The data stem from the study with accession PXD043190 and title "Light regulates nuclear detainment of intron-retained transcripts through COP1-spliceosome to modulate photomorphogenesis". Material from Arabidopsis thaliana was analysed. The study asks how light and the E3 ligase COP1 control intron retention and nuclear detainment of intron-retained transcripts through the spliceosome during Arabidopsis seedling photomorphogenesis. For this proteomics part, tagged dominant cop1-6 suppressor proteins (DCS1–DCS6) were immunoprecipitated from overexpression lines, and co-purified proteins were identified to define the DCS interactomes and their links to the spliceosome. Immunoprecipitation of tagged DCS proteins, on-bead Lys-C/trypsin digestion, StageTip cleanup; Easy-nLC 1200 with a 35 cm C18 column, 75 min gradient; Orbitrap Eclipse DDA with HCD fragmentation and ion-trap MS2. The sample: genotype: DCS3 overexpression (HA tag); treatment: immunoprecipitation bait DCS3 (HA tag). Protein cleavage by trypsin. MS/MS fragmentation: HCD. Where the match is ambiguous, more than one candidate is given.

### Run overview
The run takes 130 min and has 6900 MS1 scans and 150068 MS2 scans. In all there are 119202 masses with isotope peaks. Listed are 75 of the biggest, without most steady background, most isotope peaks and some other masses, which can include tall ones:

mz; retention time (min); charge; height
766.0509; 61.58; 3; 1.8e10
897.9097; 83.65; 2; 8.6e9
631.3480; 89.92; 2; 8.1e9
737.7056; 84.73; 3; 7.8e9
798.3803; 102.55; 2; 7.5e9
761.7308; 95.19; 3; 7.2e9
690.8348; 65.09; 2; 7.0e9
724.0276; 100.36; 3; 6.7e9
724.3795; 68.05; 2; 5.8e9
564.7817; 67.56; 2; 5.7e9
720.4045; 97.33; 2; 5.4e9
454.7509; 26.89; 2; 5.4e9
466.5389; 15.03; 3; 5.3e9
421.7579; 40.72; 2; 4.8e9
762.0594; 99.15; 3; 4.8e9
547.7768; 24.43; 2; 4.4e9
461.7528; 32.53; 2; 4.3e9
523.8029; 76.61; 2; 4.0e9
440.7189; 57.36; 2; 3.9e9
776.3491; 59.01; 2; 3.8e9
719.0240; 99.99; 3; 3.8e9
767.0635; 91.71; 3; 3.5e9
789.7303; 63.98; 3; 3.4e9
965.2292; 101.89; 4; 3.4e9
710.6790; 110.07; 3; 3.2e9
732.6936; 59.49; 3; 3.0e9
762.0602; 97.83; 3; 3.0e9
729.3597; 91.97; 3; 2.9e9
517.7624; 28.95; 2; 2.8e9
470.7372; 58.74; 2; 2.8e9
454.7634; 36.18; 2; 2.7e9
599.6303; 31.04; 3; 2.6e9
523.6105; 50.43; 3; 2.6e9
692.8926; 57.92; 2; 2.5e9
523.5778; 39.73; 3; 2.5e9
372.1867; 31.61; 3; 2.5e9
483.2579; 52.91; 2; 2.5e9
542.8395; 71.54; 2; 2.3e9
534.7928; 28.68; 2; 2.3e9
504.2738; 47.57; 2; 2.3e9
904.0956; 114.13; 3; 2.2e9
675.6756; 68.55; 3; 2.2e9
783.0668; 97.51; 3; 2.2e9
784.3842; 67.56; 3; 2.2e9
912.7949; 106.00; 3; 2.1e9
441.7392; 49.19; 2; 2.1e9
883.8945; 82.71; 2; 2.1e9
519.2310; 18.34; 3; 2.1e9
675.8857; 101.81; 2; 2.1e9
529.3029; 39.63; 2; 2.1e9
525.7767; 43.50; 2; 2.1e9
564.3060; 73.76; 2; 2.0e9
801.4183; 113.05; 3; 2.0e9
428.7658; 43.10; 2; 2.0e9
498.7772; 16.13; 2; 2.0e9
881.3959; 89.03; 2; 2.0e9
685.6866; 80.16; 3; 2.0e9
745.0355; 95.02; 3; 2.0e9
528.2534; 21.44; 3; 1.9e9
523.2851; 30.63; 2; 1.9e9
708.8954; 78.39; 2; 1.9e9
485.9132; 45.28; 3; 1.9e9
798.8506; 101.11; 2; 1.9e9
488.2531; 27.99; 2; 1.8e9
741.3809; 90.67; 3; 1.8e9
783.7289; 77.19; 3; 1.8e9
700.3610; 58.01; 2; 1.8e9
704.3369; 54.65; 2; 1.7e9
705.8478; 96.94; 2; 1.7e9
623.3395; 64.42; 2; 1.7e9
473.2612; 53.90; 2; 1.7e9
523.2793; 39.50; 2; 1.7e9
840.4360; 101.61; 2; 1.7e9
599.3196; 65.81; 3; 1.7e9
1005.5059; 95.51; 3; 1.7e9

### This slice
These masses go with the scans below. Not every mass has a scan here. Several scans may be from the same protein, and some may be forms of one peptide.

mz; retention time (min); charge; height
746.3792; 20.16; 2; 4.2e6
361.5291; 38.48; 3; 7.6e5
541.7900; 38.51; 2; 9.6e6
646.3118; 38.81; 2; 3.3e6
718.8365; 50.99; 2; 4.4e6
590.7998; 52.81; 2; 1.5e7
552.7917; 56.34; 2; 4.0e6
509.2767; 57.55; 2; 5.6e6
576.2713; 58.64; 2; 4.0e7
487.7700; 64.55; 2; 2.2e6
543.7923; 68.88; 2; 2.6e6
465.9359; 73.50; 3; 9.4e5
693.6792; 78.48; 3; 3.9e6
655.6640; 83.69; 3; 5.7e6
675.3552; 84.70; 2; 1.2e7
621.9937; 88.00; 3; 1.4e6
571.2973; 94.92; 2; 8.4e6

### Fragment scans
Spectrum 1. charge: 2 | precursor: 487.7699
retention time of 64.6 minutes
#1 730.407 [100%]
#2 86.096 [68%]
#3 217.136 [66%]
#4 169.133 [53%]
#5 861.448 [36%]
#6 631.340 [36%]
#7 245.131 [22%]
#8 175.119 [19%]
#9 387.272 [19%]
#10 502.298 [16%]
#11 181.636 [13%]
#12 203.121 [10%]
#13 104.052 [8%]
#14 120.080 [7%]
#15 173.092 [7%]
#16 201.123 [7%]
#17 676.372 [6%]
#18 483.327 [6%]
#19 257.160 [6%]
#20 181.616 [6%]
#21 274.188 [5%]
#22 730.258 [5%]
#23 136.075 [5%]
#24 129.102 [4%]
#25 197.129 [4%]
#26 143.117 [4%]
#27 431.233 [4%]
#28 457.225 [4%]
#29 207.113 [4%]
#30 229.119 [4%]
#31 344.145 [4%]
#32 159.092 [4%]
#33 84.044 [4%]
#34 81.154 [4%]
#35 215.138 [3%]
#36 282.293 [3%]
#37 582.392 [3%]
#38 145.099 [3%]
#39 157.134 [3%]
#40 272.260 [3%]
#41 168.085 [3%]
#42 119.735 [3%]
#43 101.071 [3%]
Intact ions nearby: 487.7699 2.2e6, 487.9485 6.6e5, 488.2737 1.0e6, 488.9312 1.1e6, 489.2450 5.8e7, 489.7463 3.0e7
Proposed peptide: IMVEDIVR 0.99
Ion assignments:
y1	175.119
y2	274.188
y3	387.272
y4	502.298
y5	631.340
y6	730.407
y7	861.448
y7++	431.233
b2	245.131
y2-NH3	257.160
a2	217.136
VE-CO internal	201.123
VE internal	229.119
VED internal	344.145
imm. E-H2O	84.044
imm. L/I	86.096
imm. M	104.052

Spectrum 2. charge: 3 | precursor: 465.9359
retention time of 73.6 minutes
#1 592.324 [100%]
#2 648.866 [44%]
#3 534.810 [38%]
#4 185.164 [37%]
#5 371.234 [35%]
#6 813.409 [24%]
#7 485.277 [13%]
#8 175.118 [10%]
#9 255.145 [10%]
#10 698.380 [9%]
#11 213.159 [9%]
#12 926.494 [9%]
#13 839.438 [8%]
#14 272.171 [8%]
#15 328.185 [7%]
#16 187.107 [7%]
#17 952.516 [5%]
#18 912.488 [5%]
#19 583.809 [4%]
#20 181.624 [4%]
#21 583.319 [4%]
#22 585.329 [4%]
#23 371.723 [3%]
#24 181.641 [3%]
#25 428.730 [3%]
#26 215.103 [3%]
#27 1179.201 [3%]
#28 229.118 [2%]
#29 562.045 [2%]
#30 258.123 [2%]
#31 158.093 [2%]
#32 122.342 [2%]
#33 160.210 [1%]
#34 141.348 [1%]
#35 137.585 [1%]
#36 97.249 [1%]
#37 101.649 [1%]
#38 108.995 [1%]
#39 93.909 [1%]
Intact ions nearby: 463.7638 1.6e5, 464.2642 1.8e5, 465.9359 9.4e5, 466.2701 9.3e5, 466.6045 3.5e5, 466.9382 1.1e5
Proposed peptide: VLDVIDRVDVPR 0.99
Ion assignments:
y1	175.118
y2	272.171
y3	371.234
y5	585.329
y7++	428.730
y8++	485.277
y9++	534.810
y10++	592.324
y11++	648.866
b2	213.159
b3	328.185
y1-NH3	158.093
y2-NH3	255.145
y7-NH3	839.438
y8-NH3	952.516
y10-H2O++	583.319
y10-NH3++	583.809
a2	185.164
DV-CO internal	187.107
DV internal	215.103
LD internal	229.118

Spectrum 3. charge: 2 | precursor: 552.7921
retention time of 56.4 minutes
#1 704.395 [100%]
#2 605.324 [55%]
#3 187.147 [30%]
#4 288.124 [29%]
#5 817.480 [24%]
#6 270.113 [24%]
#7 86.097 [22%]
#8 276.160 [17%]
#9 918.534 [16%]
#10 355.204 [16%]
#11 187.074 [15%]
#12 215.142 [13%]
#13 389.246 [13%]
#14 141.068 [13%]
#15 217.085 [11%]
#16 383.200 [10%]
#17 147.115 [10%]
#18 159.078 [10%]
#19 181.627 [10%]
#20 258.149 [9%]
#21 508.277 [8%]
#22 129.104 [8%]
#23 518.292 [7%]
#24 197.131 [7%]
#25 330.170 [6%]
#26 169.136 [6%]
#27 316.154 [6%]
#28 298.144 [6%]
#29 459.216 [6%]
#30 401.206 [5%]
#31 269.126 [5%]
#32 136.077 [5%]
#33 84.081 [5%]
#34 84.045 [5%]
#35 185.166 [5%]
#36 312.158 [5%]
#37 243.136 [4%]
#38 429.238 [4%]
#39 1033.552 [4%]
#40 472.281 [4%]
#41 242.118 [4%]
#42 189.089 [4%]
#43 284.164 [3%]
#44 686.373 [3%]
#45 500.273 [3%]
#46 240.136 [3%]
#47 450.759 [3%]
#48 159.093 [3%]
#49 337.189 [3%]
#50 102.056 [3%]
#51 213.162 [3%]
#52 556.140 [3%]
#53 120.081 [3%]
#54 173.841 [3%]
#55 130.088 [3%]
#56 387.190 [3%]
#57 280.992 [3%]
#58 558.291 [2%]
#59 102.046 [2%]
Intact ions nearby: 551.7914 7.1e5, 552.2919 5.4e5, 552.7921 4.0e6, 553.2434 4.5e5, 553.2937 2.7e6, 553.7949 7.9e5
Proposed peptide: ADTLVSEIEK 0.99
Ion assignments:
y1	147.115
y2	276.160
y3	389.246
y4	518.292
y5	605.324
y6	704.395
y7	817.480
y8	918.534
y9	1033.552
b2	187.074
b3	288.124
b4	401.206
b5	500.273
y1-H2O	129.104
y1-NH3	130.088
y2-H2O	258.149
y8-H2O++	450.759
y9-H2O++	508.277
b3-H2O	270.113
b4-H2O	383.200
a2	159.078
a5	472.281
LV-CO internal	185.166
TL-CO internal	187.147
DT-CO internal	189.089
TL-H2O internal	197.131
LV internal	213.162
TL internal	215.142
DT internal	217.085
EI internal	243.136
VSE-H2O internal	298.144
DTL-H2O internal	312.158
VSE internal	316.154
DTL internal	330.170
DTLV internal	429.238
SEIE internal	459.216
imm. E-H2O	84.045
imm. K-NH3	84.081
imm. L/I	86.097
imm. E	102.056

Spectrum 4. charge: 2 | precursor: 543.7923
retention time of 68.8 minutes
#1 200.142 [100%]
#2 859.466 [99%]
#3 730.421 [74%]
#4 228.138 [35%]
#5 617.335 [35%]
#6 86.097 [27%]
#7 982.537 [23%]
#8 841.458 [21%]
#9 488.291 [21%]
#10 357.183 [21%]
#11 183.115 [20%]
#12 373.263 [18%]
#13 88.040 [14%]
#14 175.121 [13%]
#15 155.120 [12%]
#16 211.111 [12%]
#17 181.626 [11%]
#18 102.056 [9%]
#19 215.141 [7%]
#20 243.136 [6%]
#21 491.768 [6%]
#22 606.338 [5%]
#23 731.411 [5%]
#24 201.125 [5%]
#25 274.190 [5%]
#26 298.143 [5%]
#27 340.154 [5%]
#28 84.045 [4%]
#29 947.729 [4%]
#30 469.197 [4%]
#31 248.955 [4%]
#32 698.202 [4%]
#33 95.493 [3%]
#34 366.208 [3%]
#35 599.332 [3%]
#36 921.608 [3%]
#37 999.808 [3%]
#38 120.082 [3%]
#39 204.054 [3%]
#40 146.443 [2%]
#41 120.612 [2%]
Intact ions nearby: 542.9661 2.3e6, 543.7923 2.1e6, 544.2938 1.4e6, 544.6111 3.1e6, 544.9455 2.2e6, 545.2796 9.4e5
Proposed peptide: NLELEDVVR 0.99
Ion assignments:
y1	175.121
y2	274.190
y3	373.263
y4	488.291
y5	617.335
y6	730.421
y7	859.466
b2	228.138
b3	357.183
y7-H2O	841.458
b2-NH3	211.111
b3-NH3	340.154
a2	200.142
LE-CO internal	215.141
LE internal	243.136
imm. E-H2O	84.045
imm. L/I	86.097
imm. D	88.040
imm. E	102.056

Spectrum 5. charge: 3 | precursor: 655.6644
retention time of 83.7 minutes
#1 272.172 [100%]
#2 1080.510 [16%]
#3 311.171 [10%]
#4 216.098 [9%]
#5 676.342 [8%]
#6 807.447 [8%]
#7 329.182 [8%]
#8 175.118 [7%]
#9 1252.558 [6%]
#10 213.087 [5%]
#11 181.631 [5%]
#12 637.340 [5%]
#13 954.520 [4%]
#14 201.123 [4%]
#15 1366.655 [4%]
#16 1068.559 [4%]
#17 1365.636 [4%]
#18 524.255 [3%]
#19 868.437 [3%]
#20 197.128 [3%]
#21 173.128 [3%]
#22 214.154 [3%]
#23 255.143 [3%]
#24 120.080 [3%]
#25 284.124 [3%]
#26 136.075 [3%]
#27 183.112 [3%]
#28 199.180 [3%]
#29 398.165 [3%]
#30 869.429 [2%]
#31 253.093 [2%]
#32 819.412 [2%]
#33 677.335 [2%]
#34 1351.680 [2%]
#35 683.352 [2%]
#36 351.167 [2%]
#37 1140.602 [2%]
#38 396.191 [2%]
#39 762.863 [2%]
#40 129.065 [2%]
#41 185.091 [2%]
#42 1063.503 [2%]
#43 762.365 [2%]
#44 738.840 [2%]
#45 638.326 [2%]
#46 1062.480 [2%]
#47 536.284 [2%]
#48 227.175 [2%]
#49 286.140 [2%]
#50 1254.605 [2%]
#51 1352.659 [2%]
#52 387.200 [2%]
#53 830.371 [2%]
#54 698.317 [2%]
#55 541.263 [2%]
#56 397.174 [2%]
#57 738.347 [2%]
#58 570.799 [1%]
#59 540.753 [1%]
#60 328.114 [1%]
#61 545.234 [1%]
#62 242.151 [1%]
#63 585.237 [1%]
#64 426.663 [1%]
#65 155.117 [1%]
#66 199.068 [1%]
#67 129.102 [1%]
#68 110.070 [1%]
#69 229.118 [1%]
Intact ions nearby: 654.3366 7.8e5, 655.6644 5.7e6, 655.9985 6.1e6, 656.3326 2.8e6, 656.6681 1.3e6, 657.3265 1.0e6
Proposed peptide: LSQIGDPDANFGLLHDPR 0.99
Ion assignments:
y1	175.118
y2	272.172
y3	387.200
y4	524.255
y5	637.340
y7	807.447
y8	954.520
y9	1068.559
y11	1254.605
y12	1351.680
y12++	676.342
y14++	762.365
b2	201.123
b3	329.182
y2-NH3	255.143
b2-H2O	183.112
b3-H2O	311.171
a2	173.128
DP-CO internal	185.091
LL-CO internal	199.180
DP internal	213.087
QI-CO internal	214.154
SQ internal	216.098
LL internal	227.175
QI internal	242.151
HD internal	253.093
PDA internal	284.124
IGD internal	286.140
DPD internal	328.114
PDAN internal	398.165
PDANF internal	545.234
imm. H	110.070
imm. F	120.080
y14++ iso1	762.863

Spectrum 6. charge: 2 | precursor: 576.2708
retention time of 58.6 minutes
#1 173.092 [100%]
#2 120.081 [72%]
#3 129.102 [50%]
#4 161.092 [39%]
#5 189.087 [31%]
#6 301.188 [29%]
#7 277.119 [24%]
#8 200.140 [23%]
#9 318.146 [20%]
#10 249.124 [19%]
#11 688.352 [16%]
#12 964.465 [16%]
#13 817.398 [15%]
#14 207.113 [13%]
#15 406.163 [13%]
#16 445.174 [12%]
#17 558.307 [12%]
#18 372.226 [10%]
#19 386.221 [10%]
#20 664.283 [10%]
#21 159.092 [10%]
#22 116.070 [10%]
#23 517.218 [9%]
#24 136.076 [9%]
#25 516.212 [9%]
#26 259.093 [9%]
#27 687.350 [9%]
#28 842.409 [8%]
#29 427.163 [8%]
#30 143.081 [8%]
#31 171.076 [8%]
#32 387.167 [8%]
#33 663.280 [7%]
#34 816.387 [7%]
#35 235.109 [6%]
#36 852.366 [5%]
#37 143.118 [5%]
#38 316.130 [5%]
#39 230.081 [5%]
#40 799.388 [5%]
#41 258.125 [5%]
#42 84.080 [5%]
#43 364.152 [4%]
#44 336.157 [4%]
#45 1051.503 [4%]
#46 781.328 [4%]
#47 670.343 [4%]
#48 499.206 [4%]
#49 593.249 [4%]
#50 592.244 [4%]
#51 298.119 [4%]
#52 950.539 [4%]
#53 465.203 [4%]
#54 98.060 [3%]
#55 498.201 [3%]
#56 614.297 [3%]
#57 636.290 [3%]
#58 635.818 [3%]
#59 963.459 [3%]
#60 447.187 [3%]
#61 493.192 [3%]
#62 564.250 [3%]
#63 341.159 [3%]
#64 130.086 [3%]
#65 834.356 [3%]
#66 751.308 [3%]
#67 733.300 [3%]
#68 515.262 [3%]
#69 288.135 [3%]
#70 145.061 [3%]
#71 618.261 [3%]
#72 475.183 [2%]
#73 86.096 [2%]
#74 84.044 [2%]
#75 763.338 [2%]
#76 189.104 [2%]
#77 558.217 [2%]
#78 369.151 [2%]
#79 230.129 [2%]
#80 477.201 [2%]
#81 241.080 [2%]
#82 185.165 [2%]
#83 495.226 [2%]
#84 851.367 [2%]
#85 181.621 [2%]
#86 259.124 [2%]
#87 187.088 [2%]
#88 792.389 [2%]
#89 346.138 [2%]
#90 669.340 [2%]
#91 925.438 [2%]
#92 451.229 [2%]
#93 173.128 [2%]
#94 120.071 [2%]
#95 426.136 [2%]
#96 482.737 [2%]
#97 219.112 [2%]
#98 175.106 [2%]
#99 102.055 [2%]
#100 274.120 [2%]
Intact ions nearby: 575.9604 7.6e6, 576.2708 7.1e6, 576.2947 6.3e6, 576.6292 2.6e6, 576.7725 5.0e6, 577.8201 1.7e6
Proposed peptide: TSFEEWAKPG 0.99
Ion assignments:
y2	173.092
y3	301.188
y4	372.226
y5	558.307
y6	687.350
y7	816.387
y8	963.459
b2	189.087
b3	336.157
b4	465.203
b7	851.367
y6-H2O	669.340
b2-H2O	171.076
b3-H2O	318.146
b4-H2O	447.187
a2	161.092
AK internal	200.140
SF-CO internal	207.113
WA-CO internal	230.129
SF internal	235.109
FE-CO internal	249.124
WA internal	258.125
EE internal	259.093
FE internal	277.119
EW-CO internal	288.135
EW-H2O internal	298.119
EW internal	316.130
SFE-H2O internal	346.138
SFE internal	364.152
WAK internal	386.221
EWA internal	387.167
FEE internal	406.163
EEW-H2O internal	427.163
EEW internal	445.174
SFEE internal	493.192
EWAK internal	515.262
EEWA internal	516.212
FEEW internal	592.244
imm. E-H2O	84.044
imm. K-NH3	84.080
imm. E	102.055
imm. F	120.081
imm. W	159.092

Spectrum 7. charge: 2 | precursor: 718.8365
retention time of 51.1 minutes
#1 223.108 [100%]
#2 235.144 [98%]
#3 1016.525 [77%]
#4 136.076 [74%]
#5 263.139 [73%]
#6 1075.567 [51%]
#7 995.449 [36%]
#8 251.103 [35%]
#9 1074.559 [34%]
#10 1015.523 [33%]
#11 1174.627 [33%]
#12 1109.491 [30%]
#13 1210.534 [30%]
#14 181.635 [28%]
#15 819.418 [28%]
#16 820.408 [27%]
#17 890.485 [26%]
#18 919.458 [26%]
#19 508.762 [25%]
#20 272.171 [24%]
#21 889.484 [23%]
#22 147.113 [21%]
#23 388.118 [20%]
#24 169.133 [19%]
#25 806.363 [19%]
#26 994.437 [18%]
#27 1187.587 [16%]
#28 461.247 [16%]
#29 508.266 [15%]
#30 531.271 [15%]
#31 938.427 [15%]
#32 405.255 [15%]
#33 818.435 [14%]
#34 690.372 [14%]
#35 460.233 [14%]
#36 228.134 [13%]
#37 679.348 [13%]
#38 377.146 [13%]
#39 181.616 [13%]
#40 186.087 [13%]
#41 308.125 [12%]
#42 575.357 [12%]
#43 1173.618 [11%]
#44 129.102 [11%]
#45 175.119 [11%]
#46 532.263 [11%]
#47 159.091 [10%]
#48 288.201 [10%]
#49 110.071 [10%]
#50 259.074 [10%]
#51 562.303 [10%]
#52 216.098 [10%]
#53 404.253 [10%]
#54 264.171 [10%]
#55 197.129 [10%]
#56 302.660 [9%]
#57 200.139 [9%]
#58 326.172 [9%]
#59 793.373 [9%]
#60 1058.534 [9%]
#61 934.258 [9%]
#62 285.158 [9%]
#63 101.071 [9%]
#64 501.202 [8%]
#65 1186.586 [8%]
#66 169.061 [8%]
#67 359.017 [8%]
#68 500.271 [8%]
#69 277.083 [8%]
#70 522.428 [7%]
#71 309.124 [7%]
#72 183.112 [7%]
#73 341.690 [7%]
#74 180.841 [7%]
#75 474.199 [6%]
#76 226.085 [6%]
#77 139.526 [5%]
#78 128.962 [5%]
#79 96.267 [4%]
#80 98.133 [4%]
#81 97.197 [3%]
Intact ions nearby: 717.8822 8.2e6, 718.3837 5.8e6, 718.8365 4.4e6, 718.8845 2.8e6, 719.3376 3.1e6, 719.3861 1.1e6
Proposed peptide: no confident match

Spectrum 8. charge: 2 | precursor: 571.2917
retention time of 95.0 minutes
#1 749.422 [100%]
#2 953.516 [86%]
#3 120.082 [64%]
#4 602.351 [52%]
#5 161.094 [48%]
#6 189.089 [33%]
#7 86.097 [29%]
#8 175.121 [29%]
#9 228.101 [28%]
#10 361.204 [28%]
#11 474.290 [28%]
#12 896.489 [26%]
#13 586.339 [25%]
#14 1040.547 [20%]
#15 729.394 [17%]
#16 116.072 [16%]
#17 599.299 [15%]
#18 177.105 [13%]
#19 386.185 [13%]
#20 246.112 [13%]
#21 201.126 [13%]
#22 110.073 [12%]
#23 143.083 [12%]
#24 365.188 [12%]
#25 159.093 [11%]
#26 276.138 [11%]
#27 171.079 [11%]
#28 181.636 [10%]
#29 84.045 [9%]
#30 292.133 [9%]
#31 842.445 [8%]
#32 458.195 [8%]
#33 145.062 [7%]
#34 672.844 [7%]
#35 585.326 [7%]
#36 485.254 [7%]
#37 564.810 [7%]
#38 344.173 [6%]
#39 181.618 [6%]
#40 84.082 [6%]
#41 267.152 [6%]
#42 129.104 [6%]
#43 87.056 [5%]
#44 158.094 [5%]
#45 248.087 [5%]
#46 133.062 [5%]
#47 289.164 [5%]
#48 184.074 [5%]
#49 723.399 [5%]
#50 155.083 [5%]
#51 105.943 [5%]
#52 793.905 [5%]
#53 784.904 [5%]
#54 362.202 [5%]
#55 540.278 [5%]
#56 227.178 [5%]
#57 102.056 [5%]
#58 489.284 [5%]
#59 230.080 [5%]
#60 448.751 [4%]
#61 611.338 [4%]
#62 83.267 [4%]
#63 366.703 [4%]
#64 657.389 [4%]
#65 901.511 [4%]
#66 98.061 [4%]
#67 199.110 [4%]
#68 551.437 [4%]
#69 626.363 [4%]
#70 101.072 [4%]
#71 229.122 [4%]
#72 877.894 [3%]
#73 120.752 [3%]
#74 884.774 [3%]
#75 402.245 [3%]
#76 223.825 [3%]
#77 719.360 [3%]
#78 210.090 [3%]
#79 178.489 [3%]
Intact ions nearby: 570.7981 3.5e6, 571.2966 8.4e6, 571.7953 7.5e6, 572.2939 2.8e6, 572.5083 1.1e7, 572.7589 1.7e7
Proposed peptide: TSGFFQIWR 0.99
Ion assignments:
y1	175.121
y2	361.204
y3	474.290
y4	602.351
y5	749.422
y6	896.489
y6++	448.751
y7	953.516
y8	1040.547
b2	189.089
b3	246.112
y1-NH3	158.094
y2-NH3	344.173
y4-NH3	585.326
y5-NH3++	366.703
b2-H2O	171.079
b3-H2O	228.101
a2	161.094
SG internal	145.062
FQ internal	276.138
SGF internal	292.133
imm. Q-NH3	84.045
imm. L/I	86.097
imm. Q	101.072
imm. F	120.082
imm. W	159.093

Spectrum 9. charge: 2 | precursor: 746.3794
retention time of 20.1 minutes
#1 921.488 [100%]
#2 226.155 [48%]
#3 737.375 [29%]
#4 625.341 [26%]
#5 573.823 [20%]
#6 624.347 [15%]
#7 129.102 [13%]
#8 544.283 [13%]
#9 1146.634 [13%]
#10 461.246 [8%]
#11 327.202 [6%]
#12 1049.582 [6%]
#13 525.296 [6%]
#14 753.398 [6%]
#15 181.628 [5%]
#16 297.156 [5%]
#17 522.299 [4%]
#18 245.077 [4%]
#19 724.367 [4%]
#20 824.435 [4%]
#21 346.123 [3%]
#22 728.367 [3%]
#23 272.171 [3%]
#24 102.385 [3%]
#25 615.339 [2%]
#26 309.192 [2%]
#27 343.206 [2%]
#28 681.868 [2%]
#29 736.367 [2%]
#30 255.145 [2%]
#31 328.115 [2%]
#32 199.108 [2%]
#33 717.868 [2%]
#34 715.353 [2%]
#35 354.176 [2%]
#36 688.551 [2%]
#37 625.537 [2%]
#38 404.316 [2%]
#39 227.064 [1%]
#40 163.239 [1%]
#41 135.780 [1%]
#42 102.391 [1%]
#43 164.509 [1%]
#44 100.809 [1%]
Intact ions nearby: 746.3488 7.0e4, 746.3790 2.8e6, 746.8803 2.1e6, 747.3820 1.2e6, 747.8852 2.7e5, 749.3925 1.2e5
Proposed peptide: unassigned

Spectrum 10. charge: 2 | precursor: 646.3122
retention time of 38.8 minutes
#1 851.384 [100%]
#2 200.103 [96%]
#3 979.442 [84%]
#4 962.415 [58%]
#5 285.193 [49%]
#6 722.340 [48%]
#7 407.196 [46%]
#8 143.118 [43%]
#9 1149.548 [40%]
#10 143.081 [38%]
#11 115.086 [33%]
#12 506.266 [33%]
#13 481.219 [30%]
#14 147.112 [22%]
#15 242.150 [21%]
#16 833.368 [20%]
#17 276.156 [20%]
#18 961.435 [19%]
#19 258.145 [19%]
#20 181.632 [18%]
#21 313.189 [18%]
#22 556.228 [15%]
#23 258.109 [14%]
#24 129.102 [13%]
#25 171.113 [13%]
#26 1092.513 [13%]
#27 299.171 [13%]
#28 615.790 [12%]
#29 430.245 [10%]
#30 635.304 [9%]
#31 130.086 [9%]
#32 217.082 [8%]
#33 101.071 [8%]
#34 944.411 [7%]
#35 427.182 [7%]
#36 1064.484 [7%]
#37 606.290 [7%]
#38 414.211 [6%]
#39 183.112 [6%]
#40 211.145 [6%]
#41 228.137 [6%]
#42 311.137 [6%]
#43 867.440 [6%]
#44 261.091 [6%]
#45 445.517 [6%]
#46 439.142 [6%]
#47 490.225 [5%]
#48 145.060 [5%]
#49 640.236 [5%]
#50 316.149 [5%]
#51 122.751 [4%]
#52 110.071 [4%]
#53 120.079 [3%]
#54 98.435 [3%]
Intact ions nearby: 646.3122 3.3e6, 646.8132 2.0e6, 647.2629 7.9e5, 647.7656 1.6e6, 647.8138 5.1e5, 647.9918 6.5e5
Proposed peptide: AAGLQESEVMEK 0.99
Ion assignments:
y1	147.112
y2	276.156
y3	407.196
y4	506.266
y5	635.304
y6	722.340
y7	851.384
y8	979.442
y8++	490.225
y10	1149.548
b2	143.081
b3	200.103
b4	313.189
y1-H2O	129.102
y1-NH3	130.086
y2-H2O	258.145
y7-H2O	833.368
y8-H2O	961.435
y8-NH3	962.415
y8-H2O++	481.219
a2	115.086
a4	285.193
GL-CO internal	143.118
GL internal	171.113
ES internal	217.082
LQ internal	242.150
QE internal	258.109
ME internal	261.091
GLQ internal	299.171
SEV internal	316.149
imm. Q	101.071

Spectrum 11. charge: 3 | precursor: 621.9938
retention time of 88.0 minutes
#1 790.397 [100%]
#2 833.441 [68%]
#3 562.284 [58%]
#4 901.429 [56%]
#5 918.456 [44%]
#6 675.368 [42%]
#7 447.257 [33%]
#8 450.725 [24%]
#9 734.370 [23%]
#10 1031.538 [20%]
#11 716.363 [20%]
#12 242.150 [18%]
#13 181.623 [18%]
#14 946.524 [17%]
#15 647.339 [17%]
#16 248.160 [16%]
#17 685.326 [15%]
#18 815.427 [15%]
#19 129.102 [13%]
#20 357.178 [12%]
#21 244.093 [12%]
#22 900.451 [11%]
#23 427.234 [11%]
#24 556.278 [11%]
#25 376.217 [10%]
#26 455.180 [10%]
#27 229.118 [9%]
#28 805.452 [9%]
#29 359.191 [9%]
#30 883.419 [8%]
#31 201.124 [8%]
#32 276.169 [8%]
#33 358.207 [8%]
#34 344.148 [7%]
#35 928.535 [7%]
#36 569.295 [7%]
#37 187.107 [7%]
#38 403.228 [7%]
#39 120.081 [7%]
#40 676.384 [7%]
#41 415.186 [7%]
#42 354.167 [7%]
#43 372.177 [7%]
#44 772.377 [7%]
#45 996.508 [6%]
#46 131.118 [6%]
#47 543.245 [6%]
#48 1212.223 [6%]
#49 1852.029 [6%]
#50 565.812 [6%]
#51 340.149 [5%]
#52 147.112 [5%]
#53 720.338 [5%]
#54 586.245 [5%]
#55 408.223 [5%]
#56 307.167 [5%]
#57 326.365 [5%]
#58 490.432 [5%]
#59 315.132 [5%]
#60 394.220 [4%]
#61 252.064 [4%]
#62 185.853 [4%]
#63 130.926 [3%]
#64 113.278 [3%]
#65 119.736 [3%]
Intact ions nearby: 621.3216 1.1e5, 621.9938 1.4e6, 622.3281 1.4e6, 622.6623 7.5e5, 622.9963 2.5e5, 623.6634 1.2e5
Proposed peptide: FKEELSVLQDLDAQTK 0.99
Ion assignments:
y1	147.112
y2	248.160
y3	376.217
y4	447.257
y5	562.284
y6	675.368
y7	790.397
y8	918.456
y9	1031.538
y10++	565.812
b2	276.169
b5	647.339
b6	734.370
b7	833.441
b8	946.524
y1-H2O	129.102
y3-H2O	358.207
y3-NH3	359.191
y7-H2O	772.377
y8-H2O	900.451
y8-NH3	901.429
y8-H2O++	450.725
b6-H2O	716.363
b7-H2O	815.427
b7-H2O++	408.223
a7	805.452
SV internal	187.107
LS internal	201.124
DL internal	229.118
LQ internal	242.150
QD internal	244.093
DAQ internal	315.132
DLD internal	344.148
EEL-H2O internal	354.167
LQD internal	357.178
EEL internal	372.177
DLDA internal	415.186
imm. F	120.081

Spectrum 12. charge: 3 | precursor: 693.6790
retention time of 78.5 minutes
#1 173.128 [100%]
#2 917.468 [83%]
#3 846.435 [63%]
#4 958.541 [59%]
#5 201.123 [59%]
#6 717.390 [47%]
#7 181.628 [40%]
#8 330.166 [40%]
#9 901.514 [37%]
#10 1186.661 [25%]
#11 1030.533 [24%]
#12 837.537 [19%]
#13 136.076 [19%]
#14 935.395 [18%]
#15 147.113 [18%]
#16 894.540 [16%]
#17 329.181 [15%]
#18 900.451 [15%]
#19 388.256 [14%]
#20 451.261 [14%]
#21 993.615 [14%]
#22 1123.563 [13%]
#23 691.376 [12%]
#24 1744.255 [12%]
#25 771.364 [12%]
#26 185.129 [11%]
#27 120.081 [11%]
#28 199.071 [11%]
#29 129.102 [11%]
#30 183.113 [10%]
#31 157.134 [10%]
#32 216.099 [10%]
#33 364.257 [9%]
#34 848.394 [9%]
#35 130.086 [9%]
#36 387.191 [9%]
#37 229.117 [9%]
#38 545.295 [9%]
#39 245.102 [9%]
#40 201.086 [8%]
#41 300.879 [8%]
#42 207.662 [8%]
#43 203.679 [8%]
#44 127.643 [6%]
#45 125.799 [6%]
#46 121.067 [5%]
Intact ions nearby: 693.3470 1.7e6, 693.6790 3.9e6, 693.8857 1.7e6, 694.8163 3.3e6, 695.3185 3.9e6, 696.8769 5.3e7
Proposed peptide: SLQSSSESELLAETNNQLK picked at isotope +1 0.99
Ion assignments:
y1	147.113
y3	388.256
y6	717.390
y7	846.435
y8	917.468
b2	201.123
b3	329.181
b9	935.395
y1-H2O	129.102
y1-NH3	130.086
b2-H2O	183.113
a2	173.128
LA-CO internal	157.134
LA internal	185.129
AE internal	201.086
QS internal	216.099
SEL internal	330.166

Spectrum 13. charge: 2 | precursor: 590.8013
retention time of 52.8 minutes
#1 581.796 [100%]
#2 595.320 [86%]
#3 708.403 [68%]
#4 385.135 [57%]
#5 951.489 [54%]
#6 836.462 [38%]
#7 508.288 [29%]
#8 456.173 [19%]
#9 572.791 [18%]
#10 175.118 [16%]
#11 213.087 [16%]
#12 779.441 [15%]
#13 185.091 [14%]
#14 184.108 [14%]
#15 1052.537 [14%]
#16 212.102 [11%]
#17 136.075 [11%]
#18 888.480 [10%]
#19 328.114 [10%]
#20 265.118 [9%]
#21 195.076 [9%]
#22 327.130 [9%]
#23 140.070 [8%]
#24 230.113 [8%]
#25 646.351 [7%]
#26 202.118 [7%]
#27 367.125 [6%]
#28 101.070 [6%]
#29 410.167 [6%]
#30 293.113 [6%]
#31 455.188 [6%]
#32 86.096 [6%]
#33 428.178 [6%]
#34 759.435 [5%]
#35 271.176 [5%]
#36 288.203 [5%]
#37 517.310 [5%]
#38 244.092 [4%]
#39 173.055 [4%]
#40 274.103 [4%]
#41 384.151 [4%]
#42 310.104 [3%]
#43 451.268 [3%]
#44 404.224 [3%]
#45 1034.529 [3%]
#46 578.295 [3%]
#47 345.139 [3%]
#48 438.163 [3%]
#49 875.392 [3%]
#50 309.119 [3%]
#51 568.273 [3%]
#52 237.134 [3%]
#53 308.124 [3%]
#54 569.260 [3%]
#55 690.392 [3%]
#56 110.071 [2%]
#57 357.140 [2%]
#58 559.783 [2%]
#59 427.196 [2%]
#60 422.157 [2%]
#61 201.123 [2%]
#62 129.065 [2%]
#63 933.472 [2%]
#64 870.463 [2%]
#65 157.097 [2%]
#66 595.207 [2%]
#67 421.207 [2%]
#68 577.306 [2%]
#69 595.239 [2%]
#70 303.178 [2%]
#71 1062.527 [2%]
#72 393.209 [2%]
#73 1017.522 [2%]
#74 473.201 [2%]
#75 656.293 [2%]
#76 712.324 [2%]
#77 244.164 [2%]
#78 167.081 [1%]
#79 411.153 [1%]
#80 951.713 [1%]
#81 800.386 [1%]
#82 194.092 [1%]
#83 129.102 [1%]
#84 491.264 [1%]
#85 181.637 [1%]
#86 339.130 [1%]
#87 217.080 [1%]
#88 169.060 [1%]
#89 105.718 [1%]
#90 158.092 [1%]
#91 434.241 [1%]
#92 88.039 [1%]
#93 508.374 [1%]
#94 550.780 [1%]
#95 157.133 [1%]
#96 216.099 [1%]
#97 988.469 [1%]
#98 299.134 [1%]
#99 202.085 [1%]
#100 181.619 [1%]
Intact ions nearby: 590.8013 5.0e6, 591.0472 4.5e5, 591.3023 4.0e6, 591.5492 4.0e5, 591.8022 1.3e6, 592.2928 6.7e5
Proposed peptide: QTDGALSGYIR 0.99
Ion assignments:
y1	175.118
y2	288.203
y3	451.268
y4	508.288
y5	595.320
y6	708.403
y7	779.441
y8	836.462
y9	951.489
y10	1052.537
b2	230.113
b3	345.139
b5	473.201
y1-NH3	158.092
y2-NH3	271.176
y3-NH3	434.241
y4-NH3	491.264
y5-H2O	577.306
y5-NH3	578.295
y6-H2O	690.392
y9-H2O	933.472
y10-H2O	1034.529
b2-H2O	212.102
b2-NH3	213.087
b3-H2O	327.130
b3-NH3	328.114
b4-H2O	384.151
b4-NH3	385.135
b5-H2O	455.188
b5-NH3	456.173
b6-H2O	568.273
b6-NH3	569.260
b7-NH3	656.293
b8-H2O	712.324
b9-H2O	875.392
b10-H2O	988.469
a1	101.070
a2	202.118
parent-H2O++	581.796
GA internal	129.065
DG internal	173.055
LS internal	201.123
TD internal	217.080
DGA internal	244.092
TDG internal	274.103
SGY internal	308.124
LSGY internal	421.207
imm. L/I	86.096
imm. D	88.039
imm. Y	136.075

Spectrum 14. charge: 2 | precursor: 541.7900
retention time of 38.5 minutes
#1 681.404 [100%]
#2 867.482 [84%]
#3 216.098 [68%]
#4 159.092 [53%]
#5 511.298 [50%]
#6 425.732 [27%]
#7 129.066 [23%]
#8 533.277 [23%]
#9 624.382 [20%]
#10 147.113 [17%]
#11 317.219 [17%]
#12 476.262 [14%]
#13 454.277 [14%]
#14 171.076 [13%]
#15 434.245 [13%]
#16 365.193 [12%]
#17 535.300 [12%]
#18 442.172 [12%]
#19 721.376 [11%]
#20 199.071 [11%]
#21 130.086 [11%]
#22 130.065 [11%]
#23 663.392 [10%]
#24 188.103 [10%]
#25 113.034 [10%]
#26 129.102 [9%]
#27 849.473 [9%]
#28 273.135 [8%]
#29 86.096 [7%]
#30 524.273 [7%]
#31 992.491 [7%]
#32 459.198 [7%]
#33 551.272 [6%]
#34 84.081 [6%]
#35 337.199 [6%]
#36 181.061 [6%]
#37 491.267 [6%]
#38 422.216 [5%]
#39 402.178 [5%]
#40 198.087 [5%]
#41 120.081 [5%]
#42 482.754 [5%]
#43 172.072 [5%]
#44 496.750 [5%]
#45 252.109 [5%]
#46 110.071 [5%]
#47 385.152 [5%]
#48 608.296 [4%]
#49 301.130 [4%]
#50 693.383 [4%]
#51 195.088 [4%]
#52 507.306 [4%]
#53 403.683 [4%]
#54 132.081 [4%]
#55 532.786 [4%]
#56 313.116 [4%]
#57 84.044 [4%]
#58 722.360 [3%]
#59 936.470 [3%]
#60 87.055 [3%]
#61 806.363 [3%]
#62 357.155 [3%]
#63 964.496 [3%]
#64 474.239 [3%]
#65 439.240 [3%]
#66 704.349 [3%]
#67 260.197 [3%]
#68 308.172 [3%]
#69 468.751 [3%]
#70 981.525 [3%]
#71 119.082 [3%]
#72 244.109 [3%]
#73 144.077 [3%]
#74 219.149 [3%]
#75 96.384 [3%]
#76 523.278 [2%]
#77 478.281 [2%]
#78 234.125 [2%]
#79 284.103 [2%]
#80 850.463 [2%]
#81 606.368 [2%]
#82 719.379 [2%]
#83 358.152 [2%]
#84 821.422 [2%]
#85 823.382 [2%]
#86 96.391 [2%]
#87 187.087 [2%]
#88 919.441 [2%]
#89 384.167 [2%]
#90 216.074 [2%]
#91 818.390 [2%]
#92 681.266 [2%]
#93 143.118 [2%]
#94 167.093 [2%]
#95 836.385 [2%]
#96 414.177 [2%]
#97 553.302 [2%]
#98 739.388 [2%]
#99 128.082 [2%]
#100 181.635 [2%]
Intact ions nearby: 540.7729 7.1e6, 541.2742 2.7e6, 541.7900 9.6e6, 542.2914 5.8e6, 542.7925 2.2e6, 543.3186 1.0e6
Proposed peptide: TNWGIGHGIK 0.99
Ion assignments:
y1	147.113
y2	260.197
y3	317.219
y4	454.277
y5	511.298
y6	624.382
y7	681.404
y8	867.482
y8++	434.245
y9	981.525
y9++	491.267
b2	216.098
b3	402.178
b4	459.198
b8	823.382
b9	936.470
y1-H2O	129.102
y1-NH3	130.086
y8-NH3	850.463
y8-NH3++	425.732
y9-NH3	964.496
y9-NH3++	482.754
b2-H2O	198.087
b2-NH3	199.071
b3-H2O	384.167
b3-NH3	385.152
b4-NH3	442.172
b8-NH3	806.363
b8-NH3++	403.683
b9-NH3	919.441
a2	188.103
parent-H2O++	532.786
parent-NH3++	533.277
GH-CO internal	167.093
GH internal	195.088
WG internal	244.109
GHG internal	252.109
NW-CO internal	273.135
NW internal	301.130
IGH internal	308.172
NWG internal	358.152
GIGH internal	365.193
imm. K-NH3	84.081
imm. L/I	86.096
imm. N	87.055
imm. H	110.071
imm. W	159.092

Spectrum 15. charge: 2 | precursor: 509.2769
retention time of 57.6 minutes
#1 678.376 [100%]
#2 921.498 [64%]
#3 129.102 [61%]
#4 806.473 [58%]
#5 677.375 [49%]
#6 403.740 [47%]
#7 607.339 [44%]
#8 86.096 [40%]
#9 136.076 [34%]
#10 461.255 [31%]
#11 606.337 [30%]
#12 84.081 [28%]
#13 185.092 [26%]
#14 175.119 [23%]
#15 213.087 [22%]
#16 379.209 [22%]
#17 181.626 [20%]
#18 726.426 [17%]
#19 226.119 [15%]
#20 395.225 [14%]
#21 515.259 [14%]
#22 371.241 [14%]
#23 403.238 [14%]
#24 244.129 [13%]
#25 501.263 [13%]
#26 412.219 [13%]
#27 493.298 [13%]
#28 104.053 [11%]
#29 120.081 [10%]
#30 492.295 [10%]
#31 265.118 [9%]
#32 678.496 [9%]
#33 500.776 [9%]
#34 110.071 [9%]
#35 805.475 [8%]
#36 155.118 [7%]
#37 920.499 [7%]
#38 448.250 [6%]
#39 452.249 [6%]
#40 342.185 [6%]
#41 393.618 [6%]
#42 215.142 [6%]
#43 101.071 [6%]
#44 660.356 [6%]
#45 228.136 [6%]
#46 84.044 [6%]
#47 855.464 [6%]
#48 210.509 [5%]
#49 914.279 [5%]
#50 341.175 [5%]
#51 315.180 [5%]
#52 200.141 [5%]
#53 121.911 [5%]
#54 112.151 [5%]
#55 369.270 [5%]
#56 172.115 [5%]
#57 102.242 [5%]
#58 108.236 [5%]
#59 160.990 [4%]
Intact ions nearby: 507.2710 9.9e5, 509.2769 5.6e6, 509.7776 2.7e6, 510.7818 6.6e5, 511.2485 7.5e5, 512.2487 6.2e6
Proposed peptide: PDKANLGFR 0.99
Ion assignments:
y1	175.119
y3	379.209
y4	492.295
y5	606.337
y6	677.375
y7	805.475
y7++	403.238
y8	920.499
b2	213.087
b4	412.219
a2	185.092
imm. K-NH3	84.081
imm. L/I	86.096
imm. F	120.081

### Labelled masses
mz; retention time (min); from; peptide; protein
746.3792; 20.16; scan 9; unknown; -
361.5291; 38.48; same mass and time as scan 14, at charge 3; TNWGIGHGIK; psaA
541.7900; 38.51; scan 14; TNWGIGHGIK; psaA
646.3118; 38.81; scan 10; AAGLQESEVMEK; PICC
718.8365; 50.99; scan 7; unknown; -
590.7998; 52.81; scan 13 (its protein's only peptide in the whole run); QTDGALSGYIR; At4g31480 (rests on one peptide)
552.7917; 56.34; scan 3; ADTLVSEIEK; PICC
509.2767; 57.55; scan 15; PDKANLGFR; psaA
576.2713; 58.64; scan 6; TSFEEWAKPG; psaA
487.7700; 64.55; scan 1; IMVEDIVR; Mitochondrial proton/calcium exchanger protein (A0A7G2EVE8)
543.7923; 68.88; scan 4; NLELEDVVR; PICC
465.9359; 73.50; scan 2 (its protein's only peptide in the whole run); VLDVIDRVDVPR; PSI3 (rests on one peptide)
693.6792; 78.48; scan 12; SLQSSSESELLAETNNQLK picked at isotope +1; PICC
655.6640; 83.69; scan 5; LSQIGDPDANFGLLHDPR; Leucine carboxyl methyltransferase (Q9FMY9)
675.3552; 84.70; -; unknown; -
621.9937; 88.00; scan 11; FKEELSVLQDLDAQTK; PICC
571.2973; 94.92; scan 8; TSGFFQIWR; psaA

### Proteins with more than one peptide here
- Scans 3, 4, 10, 11 and 12: 5 peptides of Early endosome antigen (PICC, F4ISU2). These scans cover residues 332-347, 475-483, 757-768, 885-903 and 1110-1119 of its 1333 residues.
- Scans 6, 8, 14 and 15: 4 peptides of Photosystem I P700 chlorophyll a apoprotein A1 (psaA, P56766). These scans cover residues 21-30, 138-146, 311-320 and 562-570 of its 750 residues.